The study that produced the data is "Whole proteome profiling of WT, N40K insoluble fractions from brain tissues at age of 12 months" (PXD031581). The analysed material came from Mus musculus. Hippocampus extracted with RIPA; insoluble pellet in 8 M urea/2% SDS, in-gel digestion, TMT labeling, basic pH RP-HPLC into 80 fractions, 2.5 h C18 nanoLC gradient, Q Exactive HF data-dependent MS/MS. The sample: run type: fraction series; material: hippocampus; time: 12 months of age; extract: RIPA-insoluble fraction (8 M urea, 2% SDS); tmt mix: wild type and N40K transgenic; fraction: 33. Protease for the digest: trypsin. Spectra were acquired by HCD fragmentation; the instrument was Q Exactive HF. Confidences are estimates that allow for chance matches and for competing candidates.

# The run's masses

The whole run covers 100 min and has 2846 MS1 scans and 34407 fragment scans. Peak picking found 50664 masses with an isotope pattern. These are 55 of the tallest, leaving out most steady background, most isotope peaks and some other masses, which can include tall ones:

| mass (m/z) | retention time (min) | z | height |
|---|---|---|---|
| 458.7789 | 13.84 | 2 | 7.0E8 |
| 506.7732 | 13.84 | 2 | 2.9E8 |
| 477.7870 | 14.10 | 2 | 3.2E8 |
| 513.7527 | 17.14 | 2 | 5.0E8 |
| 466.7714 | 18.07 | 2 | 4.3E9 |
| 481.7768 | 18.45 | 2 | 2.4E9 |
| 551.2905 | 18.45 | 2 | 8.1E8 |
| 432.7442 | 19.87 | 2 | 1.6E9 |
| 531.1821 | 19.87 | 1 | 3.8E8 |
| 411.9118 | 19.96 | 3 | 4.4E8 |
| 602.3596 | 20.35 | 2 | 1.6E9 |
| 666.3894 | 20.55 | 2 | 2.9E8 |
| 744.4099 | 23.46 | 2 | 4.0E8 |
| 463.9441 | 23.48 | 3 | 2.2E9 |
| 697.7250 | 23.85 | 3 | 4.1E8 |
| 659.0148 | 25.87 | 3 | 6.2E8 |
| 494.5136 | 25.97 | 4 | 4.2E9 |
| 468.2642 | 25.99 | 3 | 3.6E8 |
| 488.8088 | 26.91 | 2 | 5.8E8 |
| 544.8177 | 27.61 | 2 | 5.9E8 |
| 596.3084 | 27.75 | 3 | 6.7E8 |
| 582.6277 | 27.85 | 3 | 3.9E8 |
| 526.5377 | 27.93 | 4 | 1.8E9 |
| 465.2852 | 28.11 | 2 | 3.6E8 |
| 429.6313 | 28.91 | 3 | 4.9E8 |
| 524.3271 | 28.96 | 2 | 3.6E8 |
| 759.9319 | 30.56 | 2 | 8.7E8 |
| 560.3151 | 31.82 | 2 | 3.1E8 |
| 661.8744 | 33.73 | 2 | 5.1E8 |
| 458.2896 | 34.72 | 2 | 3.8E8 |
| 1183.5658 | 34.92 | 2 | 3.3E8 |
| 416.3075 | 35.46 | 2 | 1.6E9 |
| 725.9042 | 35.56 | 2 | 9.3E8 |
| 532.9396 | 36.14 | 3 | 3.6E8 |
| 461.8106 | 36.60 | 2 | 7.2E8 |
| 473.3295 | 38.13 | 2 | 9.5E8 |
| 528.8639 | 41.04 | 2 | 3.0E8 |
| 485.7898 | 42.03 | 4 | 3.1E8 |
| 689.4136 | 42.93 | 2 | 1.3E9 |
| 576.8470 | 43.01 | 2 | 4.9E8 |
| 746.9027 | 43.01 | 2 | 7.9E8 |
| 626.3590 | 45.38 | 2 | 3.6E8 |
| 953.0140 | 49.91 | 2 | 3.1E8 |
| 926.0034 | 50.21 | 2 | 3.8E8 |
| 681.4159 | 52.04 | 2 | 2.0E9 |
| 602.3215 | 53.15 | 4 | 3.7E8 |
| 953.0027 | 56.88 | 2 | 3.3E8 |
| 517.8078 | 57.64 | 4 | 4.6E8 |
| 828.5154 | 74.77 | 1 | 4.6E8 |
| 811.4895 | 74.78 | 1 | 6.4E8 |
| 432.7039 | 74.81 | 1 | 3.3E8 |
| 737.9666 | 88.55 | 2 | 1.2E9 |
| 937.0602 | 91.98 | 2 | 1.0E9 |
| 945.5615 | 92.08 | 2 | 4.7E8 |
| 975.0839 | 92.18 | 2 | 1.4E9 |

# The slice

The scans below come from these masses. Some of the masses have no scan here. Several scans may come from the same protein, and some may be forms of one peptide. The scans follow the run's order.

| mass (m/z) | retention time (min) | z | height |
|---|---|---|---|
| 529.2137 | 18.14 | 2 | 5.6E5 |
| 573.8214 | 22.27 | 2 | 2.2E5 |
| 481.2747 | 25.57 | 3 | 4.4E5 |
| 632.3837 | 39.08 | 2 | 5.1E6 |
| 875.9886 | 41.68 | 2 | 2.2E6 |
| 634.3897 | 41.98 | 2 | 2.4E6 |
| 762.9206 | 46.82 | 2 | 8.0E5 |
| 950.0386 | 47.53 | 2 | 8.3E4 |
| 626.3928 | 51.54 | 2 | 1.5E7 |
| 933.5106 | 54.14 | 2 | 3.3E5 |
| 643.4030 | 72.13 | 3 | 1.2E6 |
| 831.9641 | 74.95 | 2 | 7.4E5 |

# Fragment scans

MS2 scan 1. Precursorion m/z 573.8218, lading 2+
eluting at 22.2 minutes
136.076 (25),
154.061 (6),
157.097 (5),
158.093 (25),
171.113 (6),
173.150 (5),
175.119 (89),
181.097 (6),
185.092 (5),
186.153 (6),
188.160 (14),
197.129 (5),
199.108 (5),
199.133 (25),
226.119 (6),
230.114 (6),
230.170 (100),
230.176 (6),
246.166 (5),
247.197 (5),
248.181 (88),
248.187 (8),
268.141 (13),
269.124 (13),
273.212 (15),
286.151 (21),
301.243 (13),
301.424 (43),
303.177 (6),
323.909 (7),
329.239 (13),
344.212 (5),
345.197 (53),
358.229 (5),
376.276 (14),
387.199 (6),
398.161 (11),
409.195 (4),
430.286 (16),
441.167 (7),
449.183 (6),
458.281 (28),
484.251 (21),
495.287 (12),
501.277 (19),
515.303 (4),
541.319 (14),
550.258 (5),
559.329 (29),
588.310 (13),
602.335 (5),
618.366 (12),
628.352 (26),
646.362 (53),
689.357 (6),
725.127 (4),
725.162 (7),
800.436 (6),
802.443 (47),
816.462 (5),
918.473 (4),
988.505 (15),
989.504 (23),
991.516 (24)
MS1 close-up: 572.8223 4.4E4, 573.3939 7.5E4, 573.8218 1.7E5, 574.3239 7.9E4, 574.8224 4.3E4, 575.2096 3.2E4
Ions assigned:
mz,ion
175.119,y1 +R
303.177,y2 +Q
501.277,y4 +PT
588.310,y5 +S
689.357,y6 +T
802.443,y7 +L
345.197,b1 +(+229.16)-D
458.281,b2 +L
559.329,b3 +T
646.362,b4 +S
158.093,y1-NH3
286.151,y2-NH3
387.199,y3-NH3
484.251,y4-NH3
541.319,b3-H2O
628.352,b4-H2O
430.286,a2
618.366,a4
157.097,internal-SP-CO
171.113,internal-PT-CO
181.097,internal-PT-H2O
185.092,internal-SP
199.108,internal-PT
230.114,internal-TQ
230.170,cleaved tag
Interpretation: (+229.16)-DLTSPTQR 0.99

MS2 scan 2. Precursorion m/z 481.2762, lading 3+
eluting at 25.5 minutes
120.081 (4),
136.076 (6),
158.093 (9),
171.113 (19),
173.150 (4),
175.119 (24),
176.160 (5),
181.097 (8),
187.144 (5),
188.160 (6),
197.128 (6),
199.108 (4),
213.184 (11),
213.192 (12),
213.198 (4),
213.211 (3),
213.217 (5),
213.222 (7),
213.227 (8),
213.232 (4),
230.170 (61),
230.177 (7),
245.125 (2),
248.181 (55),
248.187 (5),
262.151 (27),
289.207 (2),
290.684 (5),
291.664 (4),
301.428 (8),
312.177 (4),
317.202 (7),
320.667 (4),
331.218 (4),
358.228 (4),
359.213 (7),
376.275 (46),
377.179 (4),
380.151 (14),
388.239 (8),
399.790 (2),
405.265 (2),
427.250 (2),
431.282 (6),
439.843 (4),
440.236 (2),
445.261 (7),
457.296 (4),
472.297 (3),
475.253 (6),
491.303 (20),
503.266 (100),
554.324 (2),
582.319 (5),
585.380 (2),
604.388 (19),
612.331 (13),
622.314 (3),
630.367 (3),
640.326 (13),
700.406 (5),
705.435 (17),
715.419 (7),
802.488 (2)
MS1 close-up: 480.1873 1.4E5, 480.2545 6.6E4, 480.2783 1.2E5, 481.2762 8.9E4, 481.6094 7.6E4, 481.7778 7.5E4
Ions assigned:
mz,ion
376.275,y1 +K(+229.16)
491.303,y2 +D
604.388,y3 +L
705.435,y4 +T
802.488,y5 +P
317.202,b1 +(+229.16)-S
388.239,b2 +A
503.266,b3 +D
640.326,b4 +H
320.667,b4 2+
622.314,b4-H2O
289.207,a1
612.331,a4
230.170,cleaved tag
Interpretation: (+229.16)-SADHPTLDK(+229.16) 0.99

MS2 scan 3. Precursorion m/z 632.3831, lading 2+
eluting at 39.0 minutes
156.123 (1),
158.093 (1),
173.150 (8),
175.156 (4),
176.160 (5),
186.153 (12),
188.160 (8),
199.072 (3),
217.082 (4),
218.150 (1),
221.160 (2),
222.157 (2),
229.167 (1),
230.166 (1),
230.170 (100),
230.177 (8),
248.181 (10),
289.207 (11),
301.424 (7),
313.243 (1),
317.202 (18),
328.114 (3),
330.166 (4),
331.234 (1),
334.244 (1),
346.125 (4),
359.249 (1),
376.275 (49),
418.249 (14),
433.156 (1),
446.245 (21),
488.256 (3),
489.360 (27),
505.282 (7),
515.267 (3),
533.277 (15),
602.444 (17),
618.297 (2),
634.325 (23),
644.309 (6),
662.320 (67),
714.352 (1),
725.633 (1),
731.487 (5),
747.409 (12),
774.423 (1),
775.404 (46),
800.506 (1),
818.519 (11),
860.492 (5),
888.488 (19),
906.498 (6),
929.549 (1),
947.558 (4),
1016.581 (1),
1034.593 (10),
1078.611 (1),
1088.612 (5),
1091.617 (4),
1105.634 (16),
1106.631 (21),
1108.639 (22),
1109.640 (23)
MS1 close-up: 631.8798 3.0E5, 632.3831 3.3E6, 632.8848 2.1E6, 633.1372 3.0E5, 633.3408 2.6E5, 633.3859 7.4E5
Ions assigned:
mz,ion
376.275,y1 +K(+229.16)
489.360,y2 +L
602.444,y3 +L
731.487,y4 +E
818.519,y5 +S
947.558,y6 +E
317.202,b1 +(+229.16)-S
446.245,b2 +E
533.277,b3 +S
662.320,b4 +E
775.404,b5 +L
888.488,b6 +L
359.249,y1-NH3
800.506,y5-H2O
929.549,y6-H2O
515.267,b3-H2O
644.309,b4-H2O
289.207,a1
418.249,a2
505.282,a3
634.325,a4
747.409,a5
860.492,a6
199.072,internal-ES-H2O
217.082,internal-ES
328.114,internal-ESE-H2O
330.166,internal-SEL
346.125,internal-ESE
230.170,cleaved tag
Interpretation: (+229.16)-SESELLK(+229.16) 0.50; alternatively (+229.16)-SESEILK(+229.16) 0.40; alternatively (+229.16)-SESEIIK(+229.16) 0.05
The sequence fits with Ile and with Leu.

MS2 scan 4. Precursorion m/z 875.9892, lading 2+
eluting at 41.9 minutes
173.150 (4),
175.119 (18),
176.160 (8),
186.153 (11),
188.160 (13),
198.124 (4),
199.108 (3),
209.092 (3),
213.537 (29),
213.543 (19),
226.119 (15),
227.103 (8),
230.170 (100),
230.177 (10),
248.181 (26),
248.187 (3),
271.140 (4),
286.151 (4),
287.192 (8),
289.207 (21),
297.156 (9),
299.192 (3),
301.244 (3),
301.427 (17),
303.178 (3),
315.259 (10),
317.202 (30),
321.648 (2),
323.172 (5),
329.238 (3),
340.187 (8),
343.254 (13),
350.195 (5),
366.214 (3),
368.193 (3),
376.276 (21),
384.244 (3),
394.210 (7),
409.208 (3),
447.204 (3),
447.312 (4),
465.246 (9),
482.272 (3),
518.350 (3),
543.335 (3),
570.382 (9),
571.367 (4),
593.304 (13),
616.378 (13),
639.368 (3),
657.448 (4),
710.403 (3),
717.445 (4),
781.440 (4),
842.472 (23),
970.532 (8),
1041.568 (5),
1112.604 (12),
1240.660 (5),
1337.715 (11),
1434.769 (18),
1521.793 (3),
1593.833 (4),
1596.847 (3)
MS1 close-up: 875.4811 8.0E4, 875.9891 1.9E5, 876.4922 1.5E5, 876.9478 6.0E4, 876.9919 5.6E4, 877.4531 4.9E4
Ions assigned:
mz,ion
175.119,y1 +R
303.178,y2 +Q
616.378,y5 +LSL
842.472,y7 +PE
970.532,y8 +Q
1041.568,y9 +A
1112.604,y10 +A
1240.660,y11 +Q
1337.715,y12 +P
1434.769,y13 +P
317.202,b1 +(+229.16)-S
639.368,b4 +PPQ
710.403,b5 +A
781.440,b6 +A
286.151,y2-NH3
289.207,a1
271.140,internal-QAA
297.156,internal-PQA
323.172,internal-PPQ
340.187,internal-PEL
368.193,internal-PQAA
394.210,internal-PPQA
465.246,internal-PPQAA
593.304,internal-PPQAAQ
230.170,cleaved tag
Interpretation: (+229.16)-SPPQAAQPELSLQR 0.99

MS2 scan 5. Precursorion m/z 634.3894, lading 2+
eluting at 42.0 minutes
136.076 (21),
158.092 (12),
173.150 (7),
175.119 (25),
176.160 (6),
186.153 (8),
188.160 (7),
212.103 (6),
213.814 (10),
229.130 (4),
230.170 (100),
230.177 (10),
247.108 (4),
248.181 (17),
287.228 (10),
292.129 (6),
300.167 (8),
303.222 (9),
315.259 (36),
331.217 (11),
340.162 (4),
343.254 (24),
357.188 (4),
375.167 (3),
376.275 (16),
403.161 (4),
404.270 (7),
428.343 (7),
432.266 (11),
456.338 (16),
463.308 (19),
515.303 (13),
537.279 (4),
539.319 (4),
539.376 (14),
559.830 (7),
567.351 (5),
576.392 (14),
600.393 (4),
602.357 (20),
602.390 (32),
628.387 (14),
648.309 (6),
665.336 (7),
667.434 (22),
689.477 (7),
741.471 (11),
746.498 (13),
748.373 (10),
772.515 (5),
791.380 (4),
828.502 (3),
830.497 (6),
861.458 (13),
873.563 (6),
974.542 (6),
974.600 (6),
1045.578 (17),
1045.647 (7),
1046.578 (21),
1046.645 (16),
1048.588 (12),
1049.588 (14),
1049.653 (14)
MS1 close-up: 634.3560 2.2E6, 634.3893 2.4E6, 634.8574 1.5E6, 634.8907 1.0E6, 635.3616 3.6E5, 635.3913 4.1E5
Ions assigned:
mz,ion
376.275,y1 +K(+229.16)
463.308,y2 +S
576.392,y3 +L
689.477,y4 +L
331.217,b1 +(+229.16)-T
432.266,b2 +T
772.515,y5-CH4SO
873.563,y6-CH4SO
515.303,b3-CH4SO
628.387,b4-CH4SO
741.471,b5-CH4SO
828.502,b6-CH4SO
303.222,a1
404.270,a2
602.390,precursor-CH4SO 2+
230.170,cleaved tag
Interpretation: (+229.16)-TTM(+15.99)LLSK(+229.16) 0.90

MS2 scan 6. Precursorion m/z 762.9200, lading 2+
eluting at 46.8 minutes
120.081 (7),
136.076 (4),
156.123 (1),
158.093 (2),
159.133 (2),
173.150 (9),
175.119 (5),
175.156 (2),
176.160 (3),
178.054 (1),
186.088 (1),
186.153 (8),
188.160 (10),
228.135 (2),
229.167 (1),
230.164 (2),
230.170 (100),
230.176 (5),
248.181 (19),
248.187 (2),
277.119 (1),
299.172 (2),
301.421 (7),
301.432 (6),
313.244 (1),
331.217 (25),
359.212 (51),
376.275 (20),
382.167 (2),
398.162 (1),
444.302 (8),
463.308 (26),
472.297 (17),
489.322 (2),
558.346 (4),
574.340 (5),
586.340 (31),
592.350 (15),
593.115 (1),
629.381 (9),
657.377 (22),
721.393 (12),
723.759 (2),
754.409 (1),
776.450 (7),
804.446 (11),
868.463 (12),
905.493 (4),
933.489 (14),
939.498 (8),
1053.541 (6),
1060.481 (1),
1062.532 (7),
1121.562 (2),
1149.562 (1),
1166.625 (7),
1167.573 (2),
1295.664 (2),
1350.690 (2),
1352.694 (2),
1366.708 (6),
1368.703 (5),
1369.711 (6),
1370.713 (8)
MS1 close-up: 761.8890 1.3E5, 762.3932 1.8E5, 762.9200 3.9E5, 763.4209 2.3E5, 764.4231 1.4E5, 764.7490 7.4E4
Ions assigned:
mz,ion
376.275,y1 +K(+229.16)
463.308,y2 +S
592.350,y3 +E
721.393,y4 +E
868.463,y5 +F
939.498,y6 +A
1053.541,y7 +N
1166.625,y8 +L
359.212,b1 +(+229.16)-E
472.297,b2 +L
586.340,b3 +N
657.377,b4 +A
804.446,b5 +F
933.489,b6 +E
1062.532,b7 +E
1149.562,b8 +S
574.340,y3-H2O
331.217,a1
444.302,a2
558.346,a3
629.381,a4
776.450,a5
905.493,a6
1121.562,a8
754.409,precursor-NH3 2+
158.093,internal-NA-CO
186.088,internal-NA
228.135,internal-LN
277.119,internal-FE
299.172,internal-LNA
120.081,imm. F
230.170,cleaved tag
Interpretation: (+229.16)-ELNAFEESK(+229.16) 0.99

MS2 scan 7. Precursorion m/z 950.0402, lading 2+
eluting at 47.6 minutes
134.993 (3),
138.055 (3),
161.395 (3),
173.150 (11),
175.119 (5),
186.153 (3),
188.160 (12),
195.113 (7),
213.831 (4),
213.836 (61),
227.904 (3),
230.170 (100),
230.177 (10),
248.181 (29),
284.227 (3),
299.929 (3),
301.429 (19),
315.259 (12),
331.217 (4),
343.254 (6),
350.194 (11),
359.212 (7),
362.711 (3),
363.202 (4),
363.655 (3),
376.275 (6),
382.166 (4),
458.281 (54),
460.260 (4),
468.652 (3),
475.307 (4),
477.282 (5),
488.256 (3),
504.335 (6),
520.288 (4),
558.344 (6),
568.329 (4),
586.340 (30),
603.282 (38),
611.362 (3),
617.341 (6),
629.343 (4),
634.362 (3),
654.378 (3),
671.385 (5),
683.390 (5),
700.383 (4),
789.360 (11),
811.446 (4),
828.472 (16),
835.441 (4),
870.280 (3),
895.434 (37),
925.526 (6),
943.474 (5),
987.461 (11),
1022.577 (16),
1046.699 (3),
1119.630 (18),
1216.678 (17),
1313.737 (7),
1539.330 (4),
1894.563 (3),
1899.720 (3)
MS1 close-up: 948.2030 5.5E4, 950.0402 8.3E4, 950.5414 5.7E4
Ions assigned:
mz,ion
175.119,y1 +R
634.362,y6
828.472,y8 +PP
925.526,y9 +P
1022.577,y10 +P
1119.630,y11 +P
1216.678,y12 +P
1313.737,y13 +P
343.254,b1 +(+229.16)-I
458.281,b2 +D
586.340,b3 +Q
683.390,b4 +P
520.288,y5-NH3
617.341,y6-NH3
811.446,y8-NH3
568.329,b3-H2O
315.259,a1
558.344,a3
363.202,internal-PPPA
230.170,cleaved tag
Interpretation: (+229.16)-IDQPPPPPPPPPPAPR 0.99

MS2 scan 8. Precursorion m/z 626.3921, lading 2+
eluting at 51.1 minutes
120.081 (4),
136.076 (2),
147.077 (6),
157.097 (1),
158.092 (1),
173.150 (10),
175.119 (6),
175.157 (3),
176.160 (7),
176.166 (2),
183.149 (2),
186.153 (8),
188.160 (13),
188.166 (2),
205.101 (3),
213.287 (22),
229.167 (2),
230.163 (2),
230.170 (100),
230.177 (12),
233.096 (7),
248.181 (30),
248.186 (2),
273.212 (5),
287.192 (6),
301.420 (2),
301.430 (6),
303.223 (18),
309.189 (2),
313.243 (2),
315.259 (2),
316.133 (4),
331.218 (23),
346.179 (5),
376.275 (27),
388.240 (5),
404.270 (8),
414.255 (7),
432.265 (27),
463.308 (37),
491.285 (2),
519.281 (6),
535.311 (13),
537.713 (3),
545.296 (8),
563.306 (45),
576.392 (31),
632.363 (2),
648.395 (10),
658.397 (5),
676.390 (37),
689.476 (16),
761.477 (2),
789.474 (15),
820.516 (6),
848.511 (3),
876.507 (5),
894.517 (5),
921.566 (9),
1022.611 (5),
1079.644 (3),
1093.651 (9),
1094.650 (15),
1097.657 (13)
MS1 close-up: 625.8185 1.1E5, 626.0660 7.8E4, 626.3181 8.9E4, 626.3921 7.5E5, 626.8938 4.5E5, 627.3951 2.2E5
Against scan 5, this peptide measures about 15.99 Da lighter. The peaks in common include scan 5's b1, b2, y1, y2, y3 and y4.
Ions assigned:
mz,ion
376.275,y1 +K(+229.16)
463.308,y2 +S
576.392,y3 +L
689.476,y4 +L
820.516,y5 +M
921.566,y6 +T
331.218,b1 +(+229.16)-T
432.265,b2 +T
563.306,b3 +M
676.390,b4 +L
789.474,b5 +L
876.507,b6 +S
414.255,b2-H2O
545.296,b3-H2O
303.223,a1
404.270,a2
535.311,a3
648.395,a4
761.477,a5
848.511,a6
205.101,internal-TM-CO
233.096,internal-TM
346.179,internal-TML
230.170,cleaved tag
Interpretation: (+229.16)-TTMLLSK(+229.16) 0.99

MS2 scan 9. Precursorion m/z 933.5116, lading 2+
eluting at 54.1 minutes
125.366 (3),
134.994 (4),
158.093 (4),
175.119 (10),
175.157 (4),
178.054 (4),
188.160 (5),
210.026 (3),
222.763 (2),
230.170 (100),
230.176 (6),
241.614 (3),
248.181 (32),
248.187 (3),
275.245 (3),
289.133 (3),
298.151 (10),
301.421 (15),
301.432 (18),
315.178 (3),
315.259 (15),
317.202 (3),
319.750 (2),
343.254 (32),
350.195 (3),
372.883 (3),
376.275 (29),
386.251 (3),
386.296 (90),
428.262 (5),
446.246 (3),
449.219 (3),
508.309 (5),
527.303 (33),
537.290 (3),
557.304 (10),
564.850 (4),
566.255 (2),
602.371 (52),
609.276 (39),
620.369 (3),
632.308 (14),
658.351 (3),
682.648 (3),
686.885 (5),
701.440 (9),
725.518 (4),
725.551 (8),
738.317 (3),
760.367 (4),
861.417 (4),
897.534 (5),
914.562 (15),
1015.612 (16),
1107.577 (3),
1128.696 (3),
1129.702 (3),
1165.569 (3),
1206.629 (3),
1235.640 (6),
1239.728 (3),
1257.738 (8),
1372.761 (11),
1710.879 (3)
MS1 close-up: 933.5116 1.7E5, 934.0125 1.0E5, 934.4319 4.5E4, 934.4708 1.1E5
Ions assigned:
mz,ion
376.275,y1 +K(+229.16)
602.371,y3 +PE
701.440,y4 +V
914.562,y6 +GR
1015.612,y7 +T
508.309,y7 2+
1128.696,y8 +I
564.850,y8 2+
1257.738,y9 +E
1372.761,y10 +D
686.885,y10 2+
343.254,b1 +(+229.16)-I
609.276,b3 +C(+47.98)D
738.317,b4 +E
1165.569,b8
897.534,y6-NH3
1239.728,y9-H2O
620.369,y9-H2O 2+
315.259,a1
315.178,internal-TGR
428.262,internal-ITGR
230.170,cleaved tag
1129.702,y8 isotope
Interpretation: (+229.16)-IC(+47.98)DEITGRVPEK(+229.16) 0.90

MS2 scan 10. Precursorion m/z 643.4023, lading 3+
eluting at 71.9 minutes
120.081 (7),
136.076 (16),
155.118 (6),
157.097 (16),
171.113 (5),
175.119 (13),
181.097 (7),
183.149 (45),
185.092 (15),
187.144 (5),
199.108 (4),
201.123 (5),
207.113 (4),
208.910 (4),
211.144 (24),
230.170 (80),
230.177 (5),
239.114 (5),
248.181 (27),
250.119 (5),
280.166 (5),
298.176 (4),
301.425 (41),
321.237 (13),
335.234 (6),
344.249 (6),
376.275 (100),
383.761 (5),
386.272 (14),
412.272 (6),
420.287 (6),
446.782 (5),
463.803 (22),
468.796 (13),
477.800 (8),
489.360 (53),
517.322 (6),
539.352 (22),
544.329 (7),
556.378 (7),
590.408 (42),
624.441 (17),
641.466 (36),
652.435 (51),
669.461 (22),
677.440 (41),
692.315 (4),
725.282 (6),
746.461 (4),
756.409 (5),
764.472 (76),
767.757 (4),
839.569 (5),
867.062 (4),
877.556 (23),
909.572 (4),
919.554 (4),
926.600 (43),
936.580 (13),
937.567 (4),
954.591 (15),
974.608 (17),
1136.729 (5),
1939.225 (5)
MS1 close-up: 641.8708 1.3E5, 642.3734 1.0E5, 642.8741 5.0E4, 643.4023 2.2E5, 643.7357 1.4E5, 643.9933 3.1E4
Ions assigned:
mz,ion
376.275,y1 +K(+229.16)
489.360,y2 +L
590.408,y3 +T
677.440,y4 +S
764.472,y5 +S
877.556,y6 +L
974.608,y7 +P
386.272,b1 +(+229.16)-R
556.378,b3 +LG
669.461,b4 +L
335.234,b4 2+
383.761,b5 2+ +P
954.591,b7 +TS
477.800,b7 2+
746.461,y5-H2O
539.352,b3-NH3
652.435,b4-NH3
936.580,b7-H2O
937.567,b7-NH3
468.796,b7-H2O 2+
517.322,b8-H2O 2+
641.466,a4
926.600,a7
157.097,internal-SP-CO
171.113,internal-LG
181.097,internal-PT-H2O
183.149,internal-LP-CO
185.092,internal-SP
199.108,internal-PT
201.123,internal-LS
211.144,internal-LP
280.166,internal-SPL-H2O
298.176,internal-SPL
230.170,cleaved tag
Interpretation: (+229.16)-RLGLPTSPLSSTLK(+229.16) 0.99

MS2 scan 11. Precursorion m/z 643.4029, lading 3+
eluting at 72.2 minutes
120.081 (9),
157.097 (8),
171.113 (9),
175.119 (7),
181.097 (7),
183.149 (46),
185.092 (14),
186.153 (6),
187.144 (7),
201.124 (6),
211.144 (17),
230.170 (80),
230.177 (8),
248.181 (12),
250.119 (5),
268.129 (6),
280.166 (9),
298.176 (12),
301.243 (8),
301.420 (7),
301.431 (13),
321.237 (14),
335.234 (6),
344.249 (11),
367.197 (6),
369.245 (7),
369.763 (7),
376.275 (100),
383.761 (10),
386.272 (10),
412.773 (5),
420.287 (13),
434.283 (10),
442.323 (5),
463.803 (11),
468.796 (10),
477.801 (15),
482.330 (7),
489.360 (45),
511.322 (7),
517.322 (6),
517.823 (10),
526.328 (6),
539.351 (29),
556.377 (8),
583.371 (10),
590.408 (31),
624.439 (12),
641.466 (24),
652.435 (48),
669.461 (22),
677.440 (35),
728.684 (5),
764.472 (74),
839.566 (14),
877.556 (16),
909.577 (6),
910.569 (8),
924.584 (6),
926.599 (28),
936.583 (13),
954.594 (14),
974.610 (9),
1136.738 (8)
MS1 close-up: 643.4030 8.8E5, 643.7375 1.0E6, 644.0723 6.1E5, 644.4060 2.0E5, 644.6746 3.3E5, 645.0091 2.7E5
The same precursor as scan 10 and at about the same time. Shared peaks include that scan's b7 2+, y1, y2, y3, y4, y5, y6 and y7.
Ions assigned:
mz,ion
376.275,y1 +K(+229.16)
489.360,y2 +L
590.408,y3 +T
677.440,y4 +S
764.472,y5 +S
877.556,y6 +L
974.610,y7 +P
386.272,b1 +(+229.16)-R
556.377,b3 +LG
669.461,b4 +L
335.234,b4 2+
383.761,b5 2+ +P
434.283,b6 2+ +T
954.594,b7 +S
477.801,b7 2+
526.328,b8 2+ +P
482.330,b2-NH3
539.351,b3-NH3
652.435,b4-NH3
936.583,b7-H2O
468.796,b7-H2O 2+
517.322,b8-H2O 2+
641.466,a4
926.599,a7
157.097,internal-SP-CO
171.113,internal-LG
183.149,internal-LP-CO
185.092,internal-SP
201.124,internal-LS
211.144,internal-LP
280.166,internal-SPL-H2O
298.176,internal-SPL
230.170,cleaved tag
Interpretation: (+229.16)-RLGLPTSPLSSTLK(+229.16) 0.99

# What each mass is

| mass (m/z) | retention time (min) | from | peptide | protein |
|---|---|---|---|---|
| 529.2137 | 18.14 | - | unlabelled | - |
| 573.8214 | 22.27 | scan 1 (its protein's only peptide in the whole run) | (+229.16)-DLTSPTQR | Tgfb2 (rests on one peptide) |
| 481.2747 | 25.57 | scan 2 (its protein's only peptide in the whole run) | (+229.16)-SADHPTLDK(+229.16) | Pum3 (rests on one peptide) |
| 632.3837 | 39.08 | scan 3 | (+229.16)-SESELLK(+229.16) (I or L uncertain) | Cep135 (or a close relative) |
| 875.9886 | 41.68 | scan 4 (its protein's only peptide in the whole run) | (+229.16)-SPPQAAQPELSLQR | Ptprn (rests on one peptide) |
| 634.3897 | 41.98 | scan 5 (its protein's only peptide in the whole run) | (+229.16)-TTM(+15.99)LLSK(+229.16) | Dctn3 (rests on one peptide) |
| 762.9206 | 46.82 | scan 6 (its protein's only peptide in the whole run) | (+229.16)-ELNAFEESK(+229.16) | Cep20 (rests on one peptide) |
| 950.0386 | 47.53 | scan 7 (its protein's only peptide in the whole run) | (+229.16)-IDQPPPPPPPPPPAPR | Dab2ip (rests on one peptide) |
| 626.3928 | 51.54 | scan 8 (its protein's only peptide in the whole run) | (+229.16)-TTMLLSK(+229.16) | Dctn3 (rests on one peptide) |
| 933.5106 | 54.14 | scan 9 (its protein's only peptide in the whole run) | (+229.16)-IC(+47.98)DEITGRVPEK(+229.16) | Gpd1l (rests on one peptide) |
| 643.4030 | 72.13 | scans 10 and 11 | (+229.16)-RLGLPTSPLSSTLK(+229.16) | Cep135 |
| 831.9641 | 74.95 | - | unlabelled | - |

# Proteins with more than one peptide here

- Scans 3, 10 and 11: 2 peptides of Centrosomal protein of 135 kDa (Cep135, Q6P5D4). These scans cover residues 1014-1020 and 1116-1129 of its 1140 residues. 1 of the peptides could also come from a close relative.